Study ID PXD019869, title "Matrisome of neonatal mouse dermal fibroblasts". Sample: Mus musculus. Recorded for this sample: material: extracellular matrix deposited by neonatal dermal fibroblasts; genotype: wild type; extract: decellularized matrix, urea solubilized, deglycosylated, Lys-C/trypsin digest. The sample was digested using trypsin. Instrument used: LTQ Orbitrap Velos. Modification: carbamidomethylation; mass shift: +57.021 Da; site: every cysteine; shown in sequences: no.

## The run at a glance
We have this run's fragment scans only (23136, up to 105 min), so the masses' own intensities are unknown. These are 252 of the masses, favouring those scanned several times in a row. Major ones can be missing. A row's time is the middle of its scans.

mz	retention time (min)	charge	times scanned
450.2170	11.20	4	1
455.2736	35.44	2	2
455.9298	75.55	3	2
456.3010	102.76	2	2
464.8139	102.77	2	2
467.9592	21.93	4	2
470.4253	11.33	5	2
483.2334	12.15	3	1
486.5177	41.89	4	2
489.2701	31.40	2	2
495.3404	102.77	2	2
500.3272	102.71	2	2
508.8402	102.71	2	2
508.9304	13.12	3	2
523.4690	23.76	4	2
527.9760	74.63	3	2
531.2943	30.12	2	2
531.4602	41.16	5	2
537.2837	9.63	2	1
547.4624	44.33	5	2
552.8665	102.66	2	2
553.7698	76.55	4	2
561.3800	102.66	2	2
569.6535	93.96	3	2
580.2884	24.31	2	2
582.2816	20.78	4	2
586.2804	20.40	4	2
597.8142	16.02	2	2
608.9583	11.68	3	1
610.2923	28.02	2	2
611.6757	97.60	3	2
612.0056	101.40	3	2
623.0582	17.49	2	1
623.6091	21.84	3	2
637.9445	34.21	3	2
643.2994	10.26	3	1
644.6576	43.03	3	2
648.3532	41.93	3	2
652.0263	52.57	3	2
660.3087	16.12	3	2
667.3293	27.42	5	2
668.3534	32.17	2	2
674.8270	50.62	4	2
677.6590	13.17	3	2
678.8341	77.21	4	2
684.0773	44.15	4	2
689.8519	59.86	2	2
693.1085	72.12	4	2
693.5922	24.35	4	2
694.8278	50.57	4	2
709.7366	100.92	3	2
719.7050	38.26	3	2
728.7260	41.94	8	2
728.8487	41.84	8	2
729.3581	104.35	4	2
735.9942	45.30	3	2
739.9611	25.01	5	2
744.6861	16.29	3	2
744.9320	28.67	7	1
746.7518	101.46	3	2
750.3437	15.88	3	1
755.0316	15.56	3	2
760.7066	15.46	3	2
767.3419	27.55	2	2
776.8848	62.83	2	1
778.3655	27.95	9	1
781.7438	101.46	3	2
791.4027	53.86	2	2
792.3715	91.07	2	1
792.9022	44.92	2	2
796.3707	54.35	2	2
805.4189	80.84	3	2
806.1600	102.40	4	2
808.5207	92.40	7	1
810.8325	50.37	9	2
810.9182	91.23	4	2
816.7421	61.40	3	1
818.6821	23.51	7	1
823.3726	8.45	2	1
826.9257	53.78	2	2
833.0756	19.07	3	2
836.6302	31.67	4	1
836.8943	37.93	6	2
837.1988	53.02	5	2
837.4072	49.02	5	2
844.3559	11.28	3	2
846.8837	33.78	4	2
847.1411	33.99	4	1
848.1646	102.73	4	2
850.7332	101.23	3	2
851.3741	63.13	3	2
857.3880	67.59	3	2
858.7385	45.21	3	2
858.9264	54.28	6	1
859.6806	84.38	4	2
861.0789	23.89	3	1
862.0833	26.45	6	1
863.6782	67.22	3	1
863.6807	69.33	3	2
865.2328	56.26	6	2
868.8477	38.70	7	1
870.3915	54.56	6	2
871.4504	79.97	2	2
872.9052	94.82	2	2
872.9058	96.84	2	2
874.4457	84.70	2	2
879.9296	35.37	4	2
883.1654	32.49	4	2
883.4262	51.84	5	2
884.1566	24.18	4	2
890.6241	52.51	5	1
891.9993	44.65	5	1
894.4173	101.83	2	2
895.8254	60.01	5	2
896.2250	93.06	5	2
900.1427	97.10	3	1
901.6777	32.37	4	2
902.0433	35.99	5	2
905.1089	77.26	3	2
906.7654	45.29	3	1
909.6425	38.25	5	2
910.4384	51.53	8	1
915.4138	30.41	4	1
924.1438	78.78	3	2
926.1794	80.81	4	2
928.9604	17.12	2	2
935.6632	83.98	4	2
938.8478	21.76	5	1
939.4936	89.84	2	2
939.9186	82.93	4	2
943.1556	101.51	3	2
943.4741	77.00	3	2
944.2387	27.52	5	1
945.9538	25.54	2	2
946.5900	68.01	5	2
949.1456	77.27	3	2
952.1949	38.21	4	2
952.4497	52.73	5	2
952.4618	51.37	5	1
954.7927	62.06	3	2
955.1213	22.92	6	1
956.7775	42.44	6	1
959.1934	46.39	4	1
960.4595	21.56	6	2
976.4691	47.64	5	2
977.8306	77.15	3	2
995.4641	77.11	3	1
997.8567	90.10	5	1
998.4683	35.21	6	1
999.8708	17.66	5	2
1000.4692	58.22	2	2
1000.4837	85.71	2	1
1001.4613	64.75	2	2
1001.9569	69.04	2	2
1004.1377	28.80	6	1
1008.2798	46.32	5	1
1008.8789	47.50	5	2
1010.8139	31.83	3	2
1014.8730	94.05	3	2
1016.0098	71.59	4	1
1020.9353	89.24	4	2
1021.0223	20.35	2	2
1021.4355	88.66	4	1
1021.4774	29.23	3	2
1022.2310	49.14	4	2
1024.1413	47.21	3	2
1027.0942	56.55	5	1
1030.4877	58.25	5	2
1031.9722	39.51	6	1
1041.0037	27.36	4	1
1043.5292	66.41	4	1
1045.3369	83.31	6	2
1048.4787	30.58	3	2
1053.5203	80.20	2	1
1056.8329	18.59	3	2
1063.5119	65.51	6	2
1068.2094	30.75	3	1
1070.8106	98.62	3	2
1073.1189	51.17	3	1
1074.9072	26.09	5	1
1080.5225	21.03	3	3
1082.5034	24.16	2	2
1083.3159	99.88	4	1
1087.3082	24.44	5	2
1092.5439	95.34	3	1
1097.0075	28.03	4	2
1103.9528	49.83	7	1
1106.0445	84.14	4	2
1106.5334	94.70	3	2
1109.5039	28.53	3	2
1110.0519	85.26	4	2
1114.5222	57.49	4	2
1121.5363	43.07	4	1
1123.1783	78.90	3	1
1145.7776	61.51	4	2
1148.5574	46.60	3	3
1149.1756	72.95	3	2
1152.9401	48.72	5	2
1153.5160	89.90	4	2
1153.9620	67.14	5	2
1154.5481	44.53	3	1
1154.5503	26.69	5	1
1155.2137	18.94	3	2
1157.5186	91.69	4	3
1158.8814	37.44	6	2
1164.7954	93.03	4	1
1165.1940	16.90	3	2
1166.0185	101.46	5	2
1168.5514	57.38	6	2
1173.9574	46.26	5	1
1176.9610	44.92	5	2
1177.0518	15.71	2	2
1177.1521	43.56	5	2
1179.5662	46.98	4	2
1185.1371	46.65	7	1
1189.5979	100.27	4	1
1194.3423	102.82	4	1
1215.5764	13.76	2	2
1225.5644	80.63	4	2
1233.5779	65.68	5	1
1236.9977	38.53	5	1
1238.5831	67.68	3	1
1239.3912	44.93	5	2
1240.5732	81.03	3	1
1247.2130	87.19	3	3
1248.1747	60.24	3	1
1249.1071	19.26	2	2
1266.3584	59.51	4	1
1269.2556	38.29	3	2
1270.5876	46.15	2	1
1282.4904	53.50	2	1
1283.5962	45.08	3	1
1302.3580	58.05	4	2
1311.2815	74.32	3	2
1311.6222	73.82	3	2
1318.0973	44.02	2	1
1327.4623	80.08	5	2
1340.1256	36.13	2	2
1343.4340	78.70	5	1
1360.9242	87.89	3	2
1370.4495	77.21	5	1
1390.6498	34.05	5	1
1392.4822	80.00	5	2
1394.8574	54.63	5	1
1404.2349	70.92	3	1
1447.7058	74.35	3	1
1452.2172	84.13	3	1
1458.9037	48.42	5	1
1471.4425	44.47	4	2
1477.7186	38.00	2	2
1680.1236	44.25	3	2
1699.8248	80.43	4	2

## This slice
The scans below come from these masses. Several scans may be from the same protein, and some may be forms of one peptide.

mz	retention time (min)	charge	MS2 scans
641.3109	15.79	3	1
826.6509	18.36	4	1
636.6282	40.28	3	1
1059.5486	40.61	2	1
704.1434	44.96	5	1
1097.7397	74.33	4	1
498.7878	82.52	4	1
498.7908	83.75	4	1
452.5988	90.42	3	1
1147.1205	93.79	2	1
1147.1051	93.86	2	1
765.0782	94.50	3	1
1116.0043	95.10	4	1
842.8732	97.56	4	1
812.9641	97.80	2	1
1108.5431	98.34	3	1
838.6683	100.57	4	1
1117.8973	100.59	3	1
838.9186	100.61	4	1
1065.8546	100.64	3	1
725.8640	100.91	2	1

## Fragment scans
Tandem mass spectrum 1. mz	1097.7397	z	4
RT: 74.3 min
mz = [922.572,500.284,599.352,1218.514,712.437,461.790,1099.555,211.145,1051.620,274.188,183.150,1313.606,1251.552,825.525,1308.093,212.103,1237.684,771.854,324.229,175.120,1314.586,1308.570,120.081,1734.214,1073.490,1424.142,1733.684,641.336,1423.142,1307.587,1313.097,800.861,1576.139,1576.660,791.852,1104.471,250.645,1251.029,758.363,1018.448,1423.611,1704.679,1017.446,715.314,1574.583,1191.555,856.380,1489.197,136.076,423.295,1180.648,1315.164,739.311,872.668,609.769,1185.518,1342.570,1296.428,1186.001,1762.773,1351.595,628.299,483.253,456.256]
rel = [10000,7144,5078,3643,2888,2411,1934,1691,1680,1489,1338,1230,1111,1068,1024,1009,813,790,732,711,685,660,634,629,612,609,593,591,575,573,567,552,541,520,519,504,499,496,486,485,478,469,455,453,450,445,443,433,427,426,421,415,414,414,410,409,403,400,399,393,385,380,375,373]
What each peak is:
175.12: y1
274.19: y2
500.28: y4
250.65: y4++
599.35: y5
712.44: y6
825.53: y7
922.57: y8
461.79: y8++
1051.62: y9
1180.65: y10
1237.68: y11
1313.10: y22++
1423.14: y24++
456.26: b4
641.34: b6
1017.45: b9
1104.47: b10
1218.51: b11
609.77: b11++
715.31: b13++
771.85: b14++
1762.77: b16
1185.52: b21++
1251.03: b22++
1307.59: b23++
483.25: y4-NH3
791.85: b15-NH3++
1342.57: b24-NH3++
183.15: int PL-CO
211.15: int PL
212.10: int NP
324.23: int PLI
423.30: int PLIV
136.08: imm Y
1018.45: b9 isotope
1308.09: b23++ isotope
1313.61: y22++ isotope
Top hit: VRAEGQSCESNPNLGYPCNHVMLSCCEGEEPLIVPEVR selected as M+1, very weak or VRAEGQSCESNPNLGYPCN(deam)HVMLSCCEGEEPLIVPEVR, very weak
The extra dalton could be deamidation or an isotope peak.

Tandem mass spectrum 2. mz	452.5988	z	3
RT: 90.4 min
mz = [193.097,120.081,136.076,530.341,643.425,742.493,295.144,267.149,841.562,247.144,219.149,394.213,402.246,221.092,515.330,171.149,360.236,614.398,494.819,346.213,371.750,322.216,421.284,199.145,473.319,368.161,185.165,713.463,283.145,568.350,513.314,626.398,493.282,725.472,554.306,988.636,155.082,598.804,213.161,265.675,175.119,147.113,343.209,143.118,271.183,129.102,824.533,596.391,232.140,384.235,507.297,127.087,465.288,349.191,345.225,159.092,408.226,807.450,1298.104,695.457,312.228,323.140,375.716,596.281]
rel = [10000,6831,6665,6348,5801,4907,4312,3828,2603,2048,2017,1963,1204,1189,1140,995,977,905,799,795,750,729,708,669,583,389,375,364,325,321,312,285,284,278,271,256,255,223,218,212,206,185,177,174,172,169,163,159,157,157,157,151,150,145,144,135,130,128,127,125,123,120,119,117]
What each peak is:
147.11: y1
360.24: y3
473.32: y4
530.34: y5
265.68: y5++
643.43: y6
322.22: y6++
742.49: y7
371.75: y7++
841.56: y8
421.28: y8++
988.64: y9
494.82: y9++
568.35: y10++
221.09: b2
368.16: b3
129.10: y1-H2O
343.21: y3-NH3
513.31: y5-NH3
626.40: y6-NH3
725.47: y7-NH3
824.53: y8-NH3
193.10: a2
171.15: int VV-CO
185.17: int VL-CO
199.15: int VV
213.16: int VL
219.15: int FV-CO
247.14: int FV
267.15: int FF-CO
295.14: int FF
312.23: int VVL
346.21: int FVV
384.24: int GIGR
394.21: int FFV
493.28: int FFVV
120.08: imm F
136.08: imm Y
Top hit: GYFFVVLGIGRK, very strong

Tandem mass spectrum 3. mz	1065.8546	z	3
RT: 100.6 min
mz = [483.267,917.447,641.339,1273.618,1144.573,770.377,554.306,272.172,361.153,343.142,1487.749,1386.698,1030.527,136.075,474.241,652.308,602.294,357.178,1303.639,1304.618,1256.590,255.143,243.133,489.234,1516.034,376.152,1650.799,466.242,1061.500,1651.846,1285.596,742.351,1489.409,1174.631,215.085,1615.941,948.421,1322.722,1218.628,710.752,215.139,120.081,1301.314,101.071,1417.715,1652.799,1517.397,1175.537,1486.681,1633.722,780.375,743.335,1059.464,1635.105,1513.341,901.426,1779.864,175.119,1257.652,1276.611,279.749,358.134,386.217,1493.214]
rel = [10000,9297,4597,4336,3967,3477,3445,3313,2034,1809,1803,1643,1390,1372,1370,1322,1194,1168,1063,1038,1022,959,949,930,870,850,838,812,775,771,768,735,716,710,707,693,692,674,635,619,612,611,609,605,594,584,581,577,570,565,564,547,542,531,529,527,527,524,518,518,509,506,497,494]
What each peak is:
175.12: y1
272.17: y2
386.22: y3
483.27: y4
554.31: y5
641.34: y6
770.38: y7
917.45: y8
1030.53: y9
1144.57: y10
1273.62: y11
1386.70: y12
1487.75: y13
1650.80: y14
1779.86: y15
361.15: b3
474.24: b4
602.29: b5
948.42: b9
1061.50: b10
255.14: y2-NH3
466.24: y4-NH3
1256.59: y11-NH3
215.09: b2-H2O
343.14: b3-H2O
742.35: b7-H2O
743.34: b7-NH3
1285.60: b13-H2O
215.14: int TI
243.13: int IE
357.18: int IEN
101.07: imm Q
120.08: imm F
136.08: imm Y
Top hit: MTQLQGTMGLGNAIEYTIENIFESAPNPR, very strong

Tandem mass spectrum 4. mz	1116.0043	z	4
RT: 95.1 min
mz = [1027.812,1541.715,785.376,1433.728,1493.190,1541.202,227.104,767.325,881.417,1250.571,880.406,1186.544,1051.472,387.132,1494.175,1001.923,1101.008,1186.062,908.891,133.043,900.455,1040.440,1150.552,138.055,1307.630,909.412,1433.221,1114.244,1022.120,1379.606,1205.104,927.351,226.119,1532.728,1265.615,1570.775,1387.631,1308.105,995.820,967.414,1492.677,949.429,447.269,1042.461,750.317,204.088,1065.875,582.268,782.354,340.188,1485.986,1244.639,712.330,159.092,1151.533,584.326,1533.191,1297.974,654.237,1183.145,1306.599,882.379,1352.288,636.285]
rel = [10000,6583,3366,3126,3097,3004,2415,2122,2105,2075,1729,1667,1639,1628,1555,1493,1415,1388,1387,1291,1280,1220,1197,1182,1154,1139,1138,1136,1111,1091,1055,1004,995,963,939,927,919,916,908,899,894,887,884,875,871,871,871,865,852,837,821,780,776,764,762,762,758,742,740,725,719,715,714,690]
What each peak is:
447.27: y4
584.33: y5
900.46: y8
785.38: y14++
908.89: y16++
1001.92: y18++
1051.47: y19++
1101.01: y20++
1150.55: y21++
1186.06: y22++
1250.57: y23++
1493.19: y27++
1541.72: y28++
636.29: b5
767.33: b6
880.41: b7
1040.44: b8
1379.61: b11
1042.46: y19-H2O++
1533.19: y28-NH3++
340.19: int PEL
387.13: int CPE
133.04: imm C(cam)
Top hit: ISCQFMLCPELPPN(deam)CIEAVVVADSCPQCGQVGCVHSGRK, moderate

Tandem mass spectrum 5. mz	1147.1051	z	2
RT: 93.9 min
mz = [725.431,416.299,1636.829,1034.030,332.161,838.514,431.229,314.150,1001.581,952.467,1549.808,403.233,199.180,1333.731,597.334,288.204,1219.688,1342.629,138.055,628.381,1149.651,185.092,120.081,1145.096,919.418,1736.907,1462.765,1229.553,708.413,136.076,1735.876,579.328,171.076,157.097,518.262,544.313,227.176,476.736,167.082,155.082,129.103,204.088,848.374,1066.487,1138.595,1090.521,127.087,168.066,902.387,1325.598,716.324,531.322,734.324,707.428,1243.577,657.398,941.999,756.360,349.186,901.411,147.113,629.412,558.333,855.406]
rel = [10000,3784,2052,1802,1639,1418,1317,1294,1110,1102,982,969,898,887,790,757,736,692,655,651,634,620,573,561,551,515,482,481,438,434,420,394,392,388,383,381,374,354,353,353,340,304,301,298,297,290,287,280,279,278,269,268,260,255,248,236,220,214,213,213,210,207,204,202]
What each peak is:
147.11: y1
416.30: y3
531.32: y4
628.38: y5
725.43: y6
838.51: y7
1001.58: y8
1219.69: y10
1333.73: y11
1462.77: y12
1549.81: y13
1636.83: y14
1735.88: y15
942.00: y16++
1034.03: y18++
227.18: b2
558.33: b5
657.40: b6
129.10: y1-H2O
707.43: y6-H2O
708.41: y6-NH3
199.18: a2
1138.60: precursor-NH3++
157.10: int PS-CO
167.08: int PS-H2O
185.09: int PS
314.15: int PSF-H2O
332.16: int PSF
431.23: int PSFV
518.26: int PSFVS
579.33: int PPDLR
120.08: imm F
136.08: imm Y
Top hit: LLPSFVSSENAFYLPPDLRK, strong

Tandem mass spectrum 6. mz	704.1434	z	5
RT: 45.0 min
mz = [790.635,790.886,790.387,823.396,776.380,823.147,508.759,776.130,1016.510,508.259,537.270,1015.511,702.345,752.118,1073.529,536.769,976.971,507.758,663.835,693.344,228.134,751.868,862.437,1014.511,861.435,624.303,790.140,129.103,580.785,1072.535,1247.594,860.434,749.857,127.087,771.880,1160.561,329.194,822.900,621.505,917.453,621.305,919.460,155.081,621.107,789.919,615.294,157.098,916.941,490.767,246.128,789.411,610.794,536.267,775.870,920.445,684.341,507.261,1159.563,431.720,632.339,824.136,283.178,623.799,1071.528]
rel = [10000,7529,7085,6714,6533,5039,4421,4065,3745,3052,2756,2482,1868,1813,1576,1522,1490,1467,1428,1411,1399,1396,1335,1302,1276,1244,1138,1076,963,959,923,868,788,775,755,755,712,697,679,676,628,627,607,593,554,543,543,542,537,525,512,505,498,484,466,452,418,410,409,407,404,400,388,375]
What each peak is: none made
Top hit: no peptide assigned

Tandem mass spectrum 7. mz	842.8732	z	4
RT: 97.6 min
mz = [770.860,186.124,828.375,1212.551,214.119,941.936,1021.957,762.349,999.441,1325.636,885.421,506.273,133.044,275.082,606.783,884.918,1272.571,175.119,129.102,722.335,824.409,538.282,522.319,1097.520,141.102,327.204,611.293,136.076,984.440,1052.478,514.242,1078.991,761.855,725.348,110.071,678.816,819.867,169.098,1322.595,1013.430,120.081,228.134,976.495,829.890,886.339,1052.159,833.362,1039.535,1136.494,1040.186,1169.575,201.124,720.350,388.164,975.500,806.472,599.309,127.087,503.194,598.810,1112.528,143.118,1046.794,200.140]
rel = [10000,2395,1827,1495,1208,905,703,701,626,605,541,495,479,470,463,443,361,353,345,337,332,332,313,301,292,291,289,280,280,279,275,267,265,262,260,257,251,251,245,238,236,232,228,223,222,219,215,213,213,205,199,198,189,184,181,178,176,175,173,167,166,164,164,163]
What each peak is:
175.12: y1
506.27: y4
678.82: y11++
722.34: y12++
770.86: y13++
514.24: y13+++
828.38: y14++
884.92: y15++
941.94: y16++
1021.96: y17++
1272.57: y21++
214.12: b2
327.20: b3
725.35: b6
824.41: b7
984.44: b8
1097.52: b9
1212.55: b10
606.78: b10++
1325.64: b11
761.86: y13-H2O++
762.35: y13-NH3++
819.87: y14-NH3++
1013.43: y17-NH3++
186.12: a2
200.14: int NI-CO
228.13: int NI
275.08: int CN
388.16: int ICN
503.19: int DICN
110.07: imm H
120.08: imm F
133.04: imm C(cam)
885.42: y15++ isotope
Top hit: NVLTCHVCLDICNIDPSCGFGSWRPSFR selected as M+1, weak or NVLTCHVCLDICN(deam)IDPSCGFGSWRPSFR, very weak
The extra dalton could be deamidation or an isotope peak.

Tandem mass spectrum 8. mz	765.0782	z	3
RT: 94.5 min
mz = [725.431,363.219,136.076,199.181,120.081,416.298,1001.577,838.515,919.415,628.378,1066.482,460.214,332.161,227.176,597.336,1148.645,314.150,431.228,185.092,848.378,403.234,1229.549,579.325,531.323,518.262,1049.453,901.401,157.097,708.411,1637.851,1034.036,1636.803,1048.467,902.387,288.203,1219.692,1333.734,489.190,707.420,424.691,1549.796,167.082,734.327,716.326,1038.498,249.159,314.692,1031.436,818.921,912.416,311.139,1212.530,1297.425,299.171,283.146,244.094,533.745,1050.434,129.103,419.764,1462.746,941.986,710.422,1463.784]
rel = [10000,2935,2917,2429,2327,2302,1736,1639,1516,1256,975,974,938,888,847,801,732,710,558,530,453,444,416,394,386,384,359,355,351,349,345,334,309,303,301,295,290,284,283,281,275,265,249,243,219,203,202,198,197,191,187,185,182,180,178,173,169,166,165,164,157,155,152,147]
Same neutral mass as scan 5, in a different charge state. Shared peaks include scan 5's y6, y7, y8, y10, y11, y13, y16++ and y18++.
What each peak is:
416.30: y3
531.32: y4
628.38: y5
314.69: y5++
725.43: y6
363.22: y6++
838.52: y7
419.76: y7++
1001.58: y8
1148.65: y9
1219.69: y10
1333.73: y11
1549.80: y13
818.92: y14++
941.99: y16++
1034.04: y18++
227.18: b2
129.10: y1-H2O
707.42: y6-H2O
708.41: y6-NH3
199.18: a2
157.10: int PS-CO
167.08: int PS-H2O
185.09: int PS
244.09: int EN
283.15: int FY-CO
311.14: int FY
314.15: int PSF-H2O
332.16: int PSF
431.23: int PSFV
518.26: int PSFVS
579.33: int PPDLR
120.08: imm F
136.08: imm Y
Top hit: LLPSFVSSENAFYLPPDLRK, very strong

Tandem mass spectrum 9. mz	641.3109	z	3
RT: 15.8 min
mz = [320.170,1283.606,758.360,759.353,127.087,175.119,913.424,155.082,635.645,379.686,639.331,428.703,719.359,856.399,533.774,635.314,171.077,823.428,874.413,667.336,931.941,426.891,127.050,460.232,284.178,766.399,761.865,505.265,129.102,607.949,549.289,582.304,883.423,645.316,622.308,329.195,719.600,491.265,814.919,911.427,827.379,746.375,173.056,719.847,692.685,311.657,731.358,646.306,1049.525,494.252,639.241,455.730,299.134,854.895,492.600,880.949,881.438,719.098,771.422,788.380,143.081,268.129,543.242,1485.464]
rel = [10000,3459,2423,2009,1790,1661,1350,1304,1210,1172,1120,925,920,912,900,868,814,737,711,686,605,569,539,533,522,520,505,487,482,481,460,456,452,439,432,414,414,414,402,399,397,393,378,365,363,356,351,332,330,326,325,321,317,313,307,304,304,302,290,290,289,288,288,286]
What each peak is:
175.12: y1
646.31: y6
759.35: y7
856.40: y8
428.70: y8++
913.42: y9
1283.61: y13
854.90: y17++
883.42: y18++
639.33: b6
320.17: b6++
455.73: b9++
505.27: b10++
533.77: b11++
582.30: b12++
667.34: b14++
874.41: b18++
622.31: b6-NH3
311.66: b6-NH3++
1049.53: b11-NH3
635.31: precursor-H2O+++
635.65: precursor-NH3+++
127.09: int GP-CO
143.08: int P(ox)G-CO
155.08: int GP
171.08: int P(ox)G
173.06: int GD
268.13: int GPP(ox)
Top hit: RGPRGDP(ox)GTVGPP(ox)GPMGER, moderate

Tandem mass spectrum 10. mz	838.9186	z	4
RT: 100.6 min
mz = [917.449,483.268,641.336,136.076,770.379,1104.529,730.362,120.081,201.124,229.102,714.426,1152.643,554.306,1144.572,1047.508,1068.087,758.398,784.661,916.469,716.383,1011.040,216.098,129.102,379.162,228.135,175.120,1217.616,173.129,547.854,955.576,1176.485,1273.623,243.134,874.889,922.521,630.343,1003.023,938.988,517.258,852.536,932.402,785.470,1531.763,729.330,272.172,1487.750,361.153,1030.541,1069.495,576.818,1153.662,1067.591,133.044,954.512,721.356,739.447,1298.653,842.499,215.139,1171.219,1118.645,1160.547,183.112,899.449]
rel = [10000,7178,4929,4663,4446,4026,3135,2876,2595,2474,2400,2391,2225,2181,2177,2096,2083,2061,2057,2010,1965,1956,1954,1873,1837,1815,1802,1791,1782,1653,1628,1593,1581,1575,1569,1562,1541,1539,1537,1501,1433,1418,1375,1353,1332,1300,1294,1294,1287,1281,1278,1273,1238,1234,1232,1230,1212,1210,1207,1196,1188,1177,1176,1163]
What each peak is:
175.12: y1
272.17: y2
483.27: y4
554.31: y5
641.34: y6
770.38: y7
917.45: y8
1030.54: y9
1144.57: y10
1273.62: y11
1487.75: y13
517.26: b4
630.34: b5
758.40: b6
916.47: b8
1047.51: b9
1104.53: b10
1217.62: b11
730.36: b14++
899.45: b8-NH3
721.36: b14-H2O++
215.14: int TI
228.14: int NI
243.13: int IE
361.15: int MTQ
120.08: imm F
136.08: imm Y
Top hit: RMTQLQGTMGLGNAIEYTIENIFESAPNPR selected as M+1, very strong

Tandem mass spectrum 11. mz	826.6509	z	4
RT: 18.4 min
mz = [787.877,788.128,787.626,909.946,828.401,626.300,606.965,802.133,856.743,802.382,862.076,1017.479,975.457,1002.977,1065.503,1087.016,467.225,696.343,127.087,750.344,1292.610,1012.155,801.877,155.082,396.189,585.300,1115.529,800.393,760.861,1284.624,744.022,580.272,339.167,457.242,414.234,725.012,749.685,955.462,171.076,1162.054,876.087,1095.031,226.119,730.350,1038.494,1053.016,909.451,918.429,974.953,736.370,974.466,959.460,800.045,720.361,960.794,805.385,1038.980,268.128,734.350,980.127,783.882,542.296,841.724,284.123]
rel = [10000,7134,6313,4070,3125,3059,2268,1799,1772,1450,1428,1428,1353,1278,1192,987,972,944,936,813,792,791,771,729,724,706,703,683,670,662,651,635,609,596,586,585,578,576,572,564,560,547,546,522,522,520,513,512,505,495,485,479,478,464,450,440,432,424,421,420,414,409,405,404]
What each peak is:
626.30: y6
696.34: y14++
760.86: y15++
909.95: y18++
606.97: y18+++
974.47: y19++
1002.98: y20++
1038.49: y21++
1087.02: y22++
725.01: y22+++
1115.53: y23++
744.02: y23+++
800.05: y25+++
1284.62: y27++
856.74: y27+++
955.46: y31+++
1012.16: y33+++
787.63: y34++++
801.88: y35++++
736.37: b9
226.12: int GPA
268.13: int P(ox)GP
284.12: int GP(ox)P(ox)
339.17: int P(ox)GPA
396.19: int P(ox)GPAG
467.23: int P(ox)GPAGA
787.88: y34++++ isotope
788.13: y34++++ 2nd isotope
802.13: y35++++ isotope
802.38: y35++++ 2nd isotope
Top hit: VGP(ox)P(ox)GPAGAP(ox)GPAGPAGEP(ox)GKEGP(ox)PGLRGDP(ox)GSHGR, very weak or VGPP(ox)GPAGAP(ox)GPAGP(ox)AGEP(ox)GKEGP(ox)PGLRGDP(ox)GSHGR, very weak or VGP(ox)PGPAGAP(ox)GPAGP(ox)AGEP(ox)GKEGPP(ox)GLRGDP(ox)GSHGR, very weak
The doubt is over which residue is modified.

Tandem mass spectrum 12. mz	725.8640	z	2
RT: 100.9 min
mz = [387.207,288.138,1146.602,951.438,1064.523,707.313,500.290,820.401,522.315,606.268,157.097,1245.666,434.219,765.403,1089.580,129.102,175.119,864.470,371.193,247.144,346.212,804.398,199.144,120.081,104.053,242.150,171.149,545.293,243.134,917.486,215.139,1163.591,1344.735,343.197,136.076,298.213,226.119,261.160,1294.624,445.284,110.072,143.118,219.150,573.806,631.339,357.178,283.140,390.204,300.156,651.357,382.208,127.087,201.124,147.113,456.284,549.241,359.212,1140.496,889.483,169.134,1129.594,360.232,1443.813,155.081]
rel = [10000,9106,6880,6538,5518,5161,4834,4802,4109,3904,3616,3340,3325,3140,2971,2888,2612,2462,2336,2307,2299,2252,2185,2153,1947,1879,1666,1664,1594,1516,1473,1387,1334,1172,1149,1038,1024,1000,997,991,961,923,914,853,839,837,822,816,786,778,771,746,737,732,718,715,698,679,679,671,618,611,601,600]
What each peak is:
175.12: y1
434.22: y3
549.24: y4
606.27: y5
707.31: y6
820.40: y7
951.44: y8
1064.52: y9
1163.59: y10
1294.62: y11
157.10: b1
288.14: b2
387.21: b3
500.29: b4
129.10: a1
359.21: a3
215.14: int LT
104.05: imm M
Top hit: (carb)-IMVLMLTGDMQR, strong

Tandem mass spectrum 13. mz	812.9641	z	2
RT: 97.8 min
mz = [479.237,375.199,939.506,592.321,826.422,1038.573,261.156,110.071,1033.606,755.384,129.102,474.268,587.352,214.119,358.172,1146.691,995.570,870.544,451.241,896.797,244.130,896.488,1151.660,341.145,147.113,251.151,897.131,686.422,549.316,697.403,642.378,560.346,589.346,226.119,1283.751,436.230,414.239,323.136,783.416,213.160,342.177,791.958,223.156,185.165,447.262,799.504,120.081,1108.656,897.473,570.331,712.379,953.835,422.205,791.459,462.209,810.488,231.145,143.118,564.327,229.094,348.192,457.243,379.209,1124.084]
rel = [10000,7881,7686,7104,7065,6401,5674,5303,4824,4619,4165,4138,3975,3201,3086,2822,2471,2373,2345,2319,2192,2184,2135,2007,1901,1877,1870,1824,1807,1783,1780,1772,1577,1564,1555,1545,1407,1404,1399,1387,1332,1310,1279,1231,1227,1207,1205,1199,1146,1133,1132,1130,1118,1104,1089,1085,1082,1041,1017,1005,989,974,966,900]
What each peak is:
799.50: y6
1033.61: y8
1146.69: y9
479.24: b5
592.32: b6
826.42: b8
939.51: b9
462.21: b5-NH3
143.12: a2
451.24: a5
564.33: a6
379.21: int HLQ
110.07: imm H
Top hit: IGHGNLPHLQQRVR, strong

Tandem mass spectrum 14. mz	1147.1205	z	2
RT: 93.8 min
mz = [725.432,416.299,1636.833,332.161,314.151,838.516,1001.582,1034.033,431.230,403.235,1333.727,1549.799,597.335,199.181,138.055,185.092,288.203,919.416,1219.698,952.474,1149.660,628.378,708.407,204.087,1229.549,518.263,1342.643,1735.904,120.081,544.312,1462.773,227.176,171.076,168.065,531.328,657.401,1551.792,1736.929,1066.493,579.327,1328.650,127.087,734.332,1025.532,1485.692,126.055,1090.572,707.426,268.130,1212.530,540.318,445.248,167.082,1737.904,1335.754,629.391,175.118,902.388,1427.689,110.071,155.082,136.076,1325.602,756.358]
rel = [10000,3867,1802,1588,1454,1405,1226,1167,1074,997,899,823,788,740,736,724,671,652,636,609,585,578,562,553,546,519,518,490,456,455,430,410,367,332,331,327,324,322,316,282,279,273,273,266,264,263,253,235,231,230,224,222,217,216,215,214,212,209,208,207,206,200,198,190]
Same neutral mass as scan 8, in a different charge state. Recurring here: scan 8's y5, y6, y7, y8, y10, y11, y13 and y18++.
What each peak is:
416.30: y3
531.33: y4
628.38: y5
725.43: y6
838.52: y7
1001.58: y8
1219.70: y10
1333.73: y11
1462.77: y12
1549.80: y13
1636.83: y14
1735.90: y15
1034.03: y18++
1090.57: y19++
227.18: b2
657.40: b6
707.43: y6-H2O
708.41: y6-NH3
540.32: b5-H2O
1551.79: b14-NH3
199.18: a2
167.08: int PS-H2O
185.09: int PS
314.15: int PSF-H2O
332.16: int PSF
431.23: int PSFV
445.25: int LPSF
518.26: int PSFVS
579.33: int PPDLR
120.08: imm F
136.08: imm Y
Top hit: LLPSFVSSENAFYLPPDLRK, very strong

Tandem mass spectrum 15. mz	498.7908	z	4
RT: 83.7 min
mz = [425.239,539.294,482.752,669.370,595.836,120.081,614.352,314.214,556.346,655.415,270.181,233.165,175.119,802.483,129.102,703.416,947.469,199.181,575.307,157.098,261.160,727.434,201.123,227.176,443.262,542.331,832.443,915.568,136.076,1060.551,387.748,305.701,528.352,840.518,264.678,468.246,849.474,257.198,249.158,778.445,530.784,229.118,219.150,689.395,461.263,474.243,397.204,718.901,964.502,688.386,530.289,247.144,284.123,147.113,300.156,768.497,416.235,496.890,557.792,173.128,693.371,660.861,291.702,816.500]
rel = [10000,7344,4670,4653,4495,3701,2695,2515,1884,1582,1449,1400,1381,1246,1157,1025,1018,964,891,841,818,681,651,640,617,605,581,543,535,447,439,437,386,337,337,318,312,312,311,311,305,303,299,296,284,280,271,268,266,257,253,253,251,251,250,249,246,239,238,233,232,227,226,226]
What each peak is: none made
Top hit: unassigned

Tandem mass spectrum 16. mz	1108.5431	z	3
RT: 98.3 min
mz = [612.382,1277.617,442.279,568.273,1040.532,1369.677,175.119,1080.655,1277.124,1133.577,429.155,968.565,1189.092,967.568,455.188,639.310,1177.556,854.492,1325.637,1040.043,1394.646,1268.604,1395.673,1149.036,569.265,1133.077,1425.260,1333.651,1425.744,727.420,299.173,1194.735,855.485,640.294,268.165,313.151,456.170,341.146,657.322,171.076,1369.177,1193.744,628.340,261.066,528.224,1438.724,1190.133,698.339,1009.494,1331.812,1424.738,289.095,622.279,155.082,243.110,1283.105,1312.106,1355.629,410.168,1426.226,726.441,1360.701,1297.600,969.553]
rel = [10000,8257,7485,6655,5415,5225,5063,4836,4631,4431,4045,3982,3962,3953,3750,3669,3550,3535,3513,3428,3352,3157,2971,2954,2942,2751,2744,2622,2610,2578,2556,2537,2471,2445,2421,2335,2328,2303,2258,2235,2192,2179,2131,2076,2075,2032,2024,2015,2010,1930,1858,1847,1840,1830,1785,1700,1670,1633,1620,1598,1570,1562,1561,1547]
What each peak is:
175.12: y1
442.28: y4
612.38: y6
854.49: y8
967.57: y9
1080.66: y10
1193.74: y11
1040.53: y19++
1133.58: y20++
1277.62: y22++
1369.68: y24++
1426.23: y25++
657.32: b7
1189.09: y21-NH3++
1268.60: y22-H2O++
1325.64: y23-NH3++
341.15: b4-H2O
455.19: b5-H2O
456.17: b5-NH3
568.27: b6-H2O
569.27: b6-NH3
639.31: b7-H2O
640.29: b7-NH3
243.11: int QN
268.17: int GLP
289.10: int CQ
299.17: int ANL
968.57: y9 isotope
Top hit: ETGANLAICQWGFDDEAN(deam)HLLLQNGLPAVR, weak or ETGANLAICQ(deam)WGFDDEANHLLLQNGLPAVR, very weak or ETGANLAICQWGFDDEANHLLLQNGLPAVR selected as M+1, very weak

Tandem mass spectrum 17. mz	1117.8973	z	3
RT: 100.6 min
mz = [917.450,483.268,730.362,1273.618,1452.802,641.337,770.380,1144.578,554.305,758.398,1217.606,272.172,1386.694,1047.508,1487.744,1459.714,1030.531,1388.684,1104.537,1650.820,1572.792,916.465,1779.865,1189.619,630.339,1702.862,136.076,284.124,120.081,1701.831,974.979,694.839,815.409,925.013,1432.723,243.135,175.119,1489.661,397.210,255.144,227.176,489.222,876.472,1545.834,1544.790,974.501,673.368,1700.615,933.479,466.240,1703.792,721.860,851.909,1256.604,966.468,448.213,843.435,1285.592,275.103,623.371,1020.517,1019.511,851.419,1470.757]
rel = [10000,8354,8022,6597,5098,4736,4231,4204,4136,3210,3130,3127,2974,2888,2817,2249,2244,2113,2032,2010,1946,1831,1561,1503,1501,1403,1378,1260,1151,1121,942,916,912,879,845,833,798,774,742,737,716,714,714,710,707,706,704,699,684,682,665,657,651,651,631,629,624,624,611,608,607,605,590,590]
Relative to scan 3, the neutral mass is about 156.13 Da heavier. The peaks in common include that scan's y8, y9, y10, y11, y12, y13, y14 and y15. Shifted by that mass: that scan's b9 to 1104.54 (b10 here), b10 to 1217.61 (b11 here).
What each peak is:
175.12: y1
272.17: y2
483.27: y4
554.31: y5
641.34: y6
770.38: y7
917.45: y8
1030.53: y9
1144.58: y10
1273.62: y11
1386.69: y12
1487.74: y13
1650.82: y14
1779.87: y15
630.34: b5
758.40: b6
815.41: b7
916.47: b8
1047.51: b9
1104.54: b10
1217.61: b11
1388.68: b13
694.84: b13++
1459.71: b14
730.36: b14++
1572.79: b15
1701.83: b16
851.42: b16++
255.14: y2-NH3
466.24: y4-NH3
974.98: b18-NH3++
1019.51: a9
1189.62: a11
243.14: int IE
120.08: imm F
136.08: imm Y
1020.52: a9 isotope
Top hit: RMTQLQGTMGLGNAIEYTIENIFESAPNPR, strong

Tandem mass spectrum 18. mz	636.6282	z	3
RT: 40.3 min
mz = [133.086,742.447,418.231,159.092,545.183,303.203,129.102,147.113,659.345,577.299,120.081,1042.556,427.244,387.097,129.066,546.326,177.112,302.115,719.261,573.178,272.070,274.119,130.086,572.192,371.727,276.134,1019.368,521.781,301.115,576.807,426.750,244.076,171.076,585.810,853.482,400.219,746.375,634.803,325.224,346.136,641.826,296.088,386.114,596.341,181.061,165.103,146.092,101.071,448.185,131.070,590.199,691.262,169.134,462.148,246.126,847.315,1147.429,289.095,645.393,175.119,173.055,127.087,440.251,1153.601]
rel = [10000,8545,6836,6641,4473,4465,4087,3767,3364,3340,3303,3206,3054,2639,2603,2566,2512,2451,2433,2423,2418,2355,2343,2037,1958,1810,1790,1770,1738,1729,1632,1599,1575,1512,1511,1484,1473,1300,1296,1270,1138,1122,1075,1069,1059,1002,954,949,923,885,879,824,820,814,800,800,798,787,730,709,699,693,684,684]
What each peak is:
147.11: y1
303.20: y3
418.23: y4
546.33: y5
645.39: y6
742.45: y7
371.73: y7++
1042.56: y10
521.78: y10++
585.81: y11++
659.35: y12++
289.10: b2
590.20: b4
129.10: y1-H2O
130.09: y1-NH3
400.22: y4-H2O
853.48: y8-NH3
427.24: y8-NH3++
576.81: y11-H2O++
577.30: y11-NH3++
272.07: b2-NH3
386.11: b3-H2O
387.10: b3-NH3
572.19: b4-H2O
573.18: b4-NH3
719.26: b5-H2O
847.32: b6-H2O
1019.37: b8-H2O
1147.43: b9-H2O
101.07: a1
173.06: int GD
274.12: int DW-CO
276.13: int FQ
301.12: int QGD
302.12: int DW
325.22: int PVK
440.25: int PVKN(deam)
448.19: int FQGD
462.15: int CDW
596.34: int PVKN(deam)GV
120.08: imm F
159.09: imm W
Top hit: QCDWFQGDQPVKN(deam)GVK selected as M+1, strong

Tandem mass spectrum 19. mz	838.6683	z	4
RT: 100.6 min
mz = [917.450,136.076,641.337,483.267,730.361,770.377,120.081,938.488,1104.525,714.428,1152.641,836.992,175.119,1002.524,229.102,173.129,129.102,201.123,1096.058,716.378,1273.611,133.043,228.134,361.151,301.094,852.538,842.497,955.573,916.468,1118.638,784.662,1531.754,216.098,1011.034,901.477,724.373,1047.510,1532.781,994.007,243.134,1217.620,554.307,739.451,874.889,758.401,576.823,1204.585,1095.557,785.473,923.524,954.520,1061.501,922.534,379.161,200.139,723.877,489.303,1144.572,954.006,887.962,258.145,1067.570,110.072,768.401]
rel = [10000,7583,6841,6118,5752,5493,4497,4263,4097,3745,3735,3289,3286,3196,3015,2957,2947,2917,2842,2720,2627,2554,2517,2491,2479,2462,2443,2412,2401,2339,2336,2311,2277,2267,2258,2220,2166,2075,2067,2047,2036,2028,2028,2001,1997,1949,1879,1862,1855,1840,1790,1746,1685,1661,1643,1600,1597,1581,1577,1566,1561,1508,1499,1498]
The same neutral mass as scan 17, at another charge and at about the same time. The peaks in common include that scan's y1, y4, y5, y6, y7, y8, y10 and y11.
What each peak is:
175.12: y1
483.27: y4
554.31: y5
641.34: y6
770.38: y7
917.45: y8
1144.57: y10
1273.61: y11
1532.78: y28++
758.40: b6
916.47: b8
1047.51: b9
1104.53: b10
1217.62: b11
730.36: b14++
1095.56: b20-H2O++
1531.75: b28-H2O++
200.14: int NI-CO
228.13: int NI
243.13: int IE
361.15: int MTQ
120.08: imm F
136.08: imm Y
1096.06: b20-H2O++ isotope
Top hit: RMTQLQGTMGLGNAIEYTIENIFESAPNPR, very strong

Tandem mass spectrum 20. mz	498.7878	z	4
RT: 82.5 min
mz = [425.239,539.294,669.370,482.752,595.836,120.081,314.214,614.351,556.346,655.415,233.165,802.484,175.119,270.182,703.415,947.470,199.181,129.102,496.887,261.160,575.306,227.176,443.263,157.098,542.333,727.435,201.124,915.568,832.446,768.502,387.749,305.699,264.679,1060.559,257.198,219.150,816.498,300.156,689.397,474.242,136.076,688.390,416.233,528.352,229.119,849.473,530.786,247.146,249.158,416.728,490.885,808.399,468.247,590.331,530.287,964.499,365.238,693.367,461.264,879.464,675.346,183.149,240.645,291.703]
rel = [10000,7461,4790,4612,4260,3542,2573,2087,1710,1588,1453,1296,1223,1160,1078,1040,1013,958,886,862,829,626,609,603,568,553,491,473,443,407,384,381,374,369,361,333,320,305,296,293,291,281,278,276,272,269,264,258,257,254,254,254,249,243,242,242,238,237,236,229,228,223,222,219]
What each peak is: none made
Top hit: no confident match

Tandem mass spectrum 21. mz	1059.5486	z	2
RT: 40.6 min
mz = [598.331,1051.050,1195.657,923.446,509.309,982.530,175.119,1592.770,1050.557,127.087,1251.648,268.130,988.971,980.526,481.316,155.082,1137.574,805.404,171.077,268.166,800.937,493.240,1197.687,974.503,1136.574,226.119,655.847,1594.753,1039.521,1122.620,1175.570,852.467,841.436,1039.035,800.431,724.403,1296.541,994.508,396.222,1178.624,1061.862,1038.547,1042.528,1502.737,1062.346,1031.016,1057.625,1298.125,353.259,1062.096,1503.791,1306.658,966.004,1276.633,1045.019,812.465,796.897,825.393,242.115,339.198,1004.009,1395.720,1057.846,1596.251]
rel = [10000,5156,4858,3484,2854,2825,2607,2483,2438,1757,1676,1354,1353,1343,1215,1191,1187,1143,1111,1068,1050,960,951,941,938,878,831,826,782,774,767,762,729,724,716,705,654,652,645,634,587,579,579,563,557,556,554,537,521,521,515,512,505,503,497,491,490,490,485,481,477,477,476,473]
What each peak is:
175.12: y1
812.47: y8
982.53: y10
1195.66: y12
598.33: y12++
655.85: y13++
805.40: y16++
974.50: y20++
268.17: b3
509.31: b6
923.45: b10
1136.57: b12
852.47: y9-NH3
1178.62: y12-NH3
1592.77: y16-NH3
796.90: y16-NH3++
994.51: y21-NH3++
481.32: a6
1050.56: precursor-H2O++
1051.05: precursor-NH3++
127.09: int GP-CO
155.08: int GP
171.08: int P(ox)G
242.12: int GAP(ox)
268.13: int P(ox)GP
1137.57: b12 isotope
Top hit: LGPLGAP(ox)GEDGRP(ox)GPP(ox)GSIGIR, very weak

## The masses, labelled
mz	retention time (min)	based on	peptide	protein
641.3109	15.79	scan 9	RGPRGDP(ox)GTVGPP(ox)GPMGER (uncertain)	Col5a2, if the peptide is right
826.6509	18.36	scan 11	VGP(ox)P(ox)GPAGAP(ox)GPAGPAGEP(ox)GKEGP(ox)PGLRGDP(ox)GSHGR (only a guess)	Col5a2, if the peptide is right
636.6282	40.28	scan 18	QCDWFQGDQPVKN(deam)GVK selected as M+1	Col6a3
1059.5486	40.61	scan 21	LGPLGAP(ox)GEDGRP(ox)GPP(ox)GSIGIR (only a guess)	Col5a2, if the peptide is right
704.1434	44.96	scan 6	no label	-
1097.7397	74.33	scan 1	VRAEGQSCESNPNLGYPCNHVMLSCCEGEEPLIVPEVR selected as M+1 (only a guess)	Fbln2, if the peptide is right
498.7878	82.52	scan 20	no label	-
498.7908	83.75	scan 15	no label	-
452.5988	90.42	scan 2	GYFFVVLGIGRK	Col6a3
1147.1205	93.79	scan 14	LLPSFVSSENAFYLPPDLRK	Col6a3
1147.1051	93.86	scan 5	LLPSFVSSENAFYLPPDLRK	Col6a3
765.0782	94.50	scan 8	LLPSFVSSENAFYLPPDLRK	Col6a3
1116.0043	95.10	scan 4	ISCQFMLCPELPPN(deam)CIEAVVVADSCPQCGQVGCVHSGRK (uncertain)	Fbln2, if the peptide is right
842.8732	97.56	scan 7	NVLTCHVCLDICNIDPSCGFGSWRPSFR selected as M+1 (only a guess)	Col6a3, if the peptide is right
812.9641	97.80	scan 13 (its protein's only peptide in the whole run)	IGHGNLPHLQQRVR	Vsig8 (rests on one peptide)
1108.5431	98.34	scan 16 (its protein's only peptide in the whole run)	ETGANLAICQWGFDDEAN(deam)HLLLQNGLPAVR (uncertain)	Cct5, if the peptide is right (rests on one peptide)
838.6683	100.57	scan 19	RMTQLQGTMGLGNAIEYTIENIFESAPNPR	Col6a3
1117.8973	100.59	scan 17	RMTQLQGTMGLGNAIEYTIENIFESAPNPR	Col6a3
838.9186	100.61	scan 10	RMTQLQGTMGLGNAIEYTIENIFESAPNPR selected as M+1	Col6a3
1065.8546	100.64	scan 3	MTQLQGTMGLGNAIEYTIENIFESAPNPR	Col6a3
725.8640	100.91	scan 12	(carb)-IMVLMLTGDMQR	Col6a3

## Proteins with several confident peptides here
- Scans 2, 3, 5, 8, 10, 12, 14, 17, 18 and 19: 6 peptides of Collagen alpha-3(VI) chain (Col6a3, E9PWQ3). These scans cover residues 2702-2731, 2735-2746, 2763-2774 and 2812-2847 of its 3284 residues. Scan 7 may belong here too.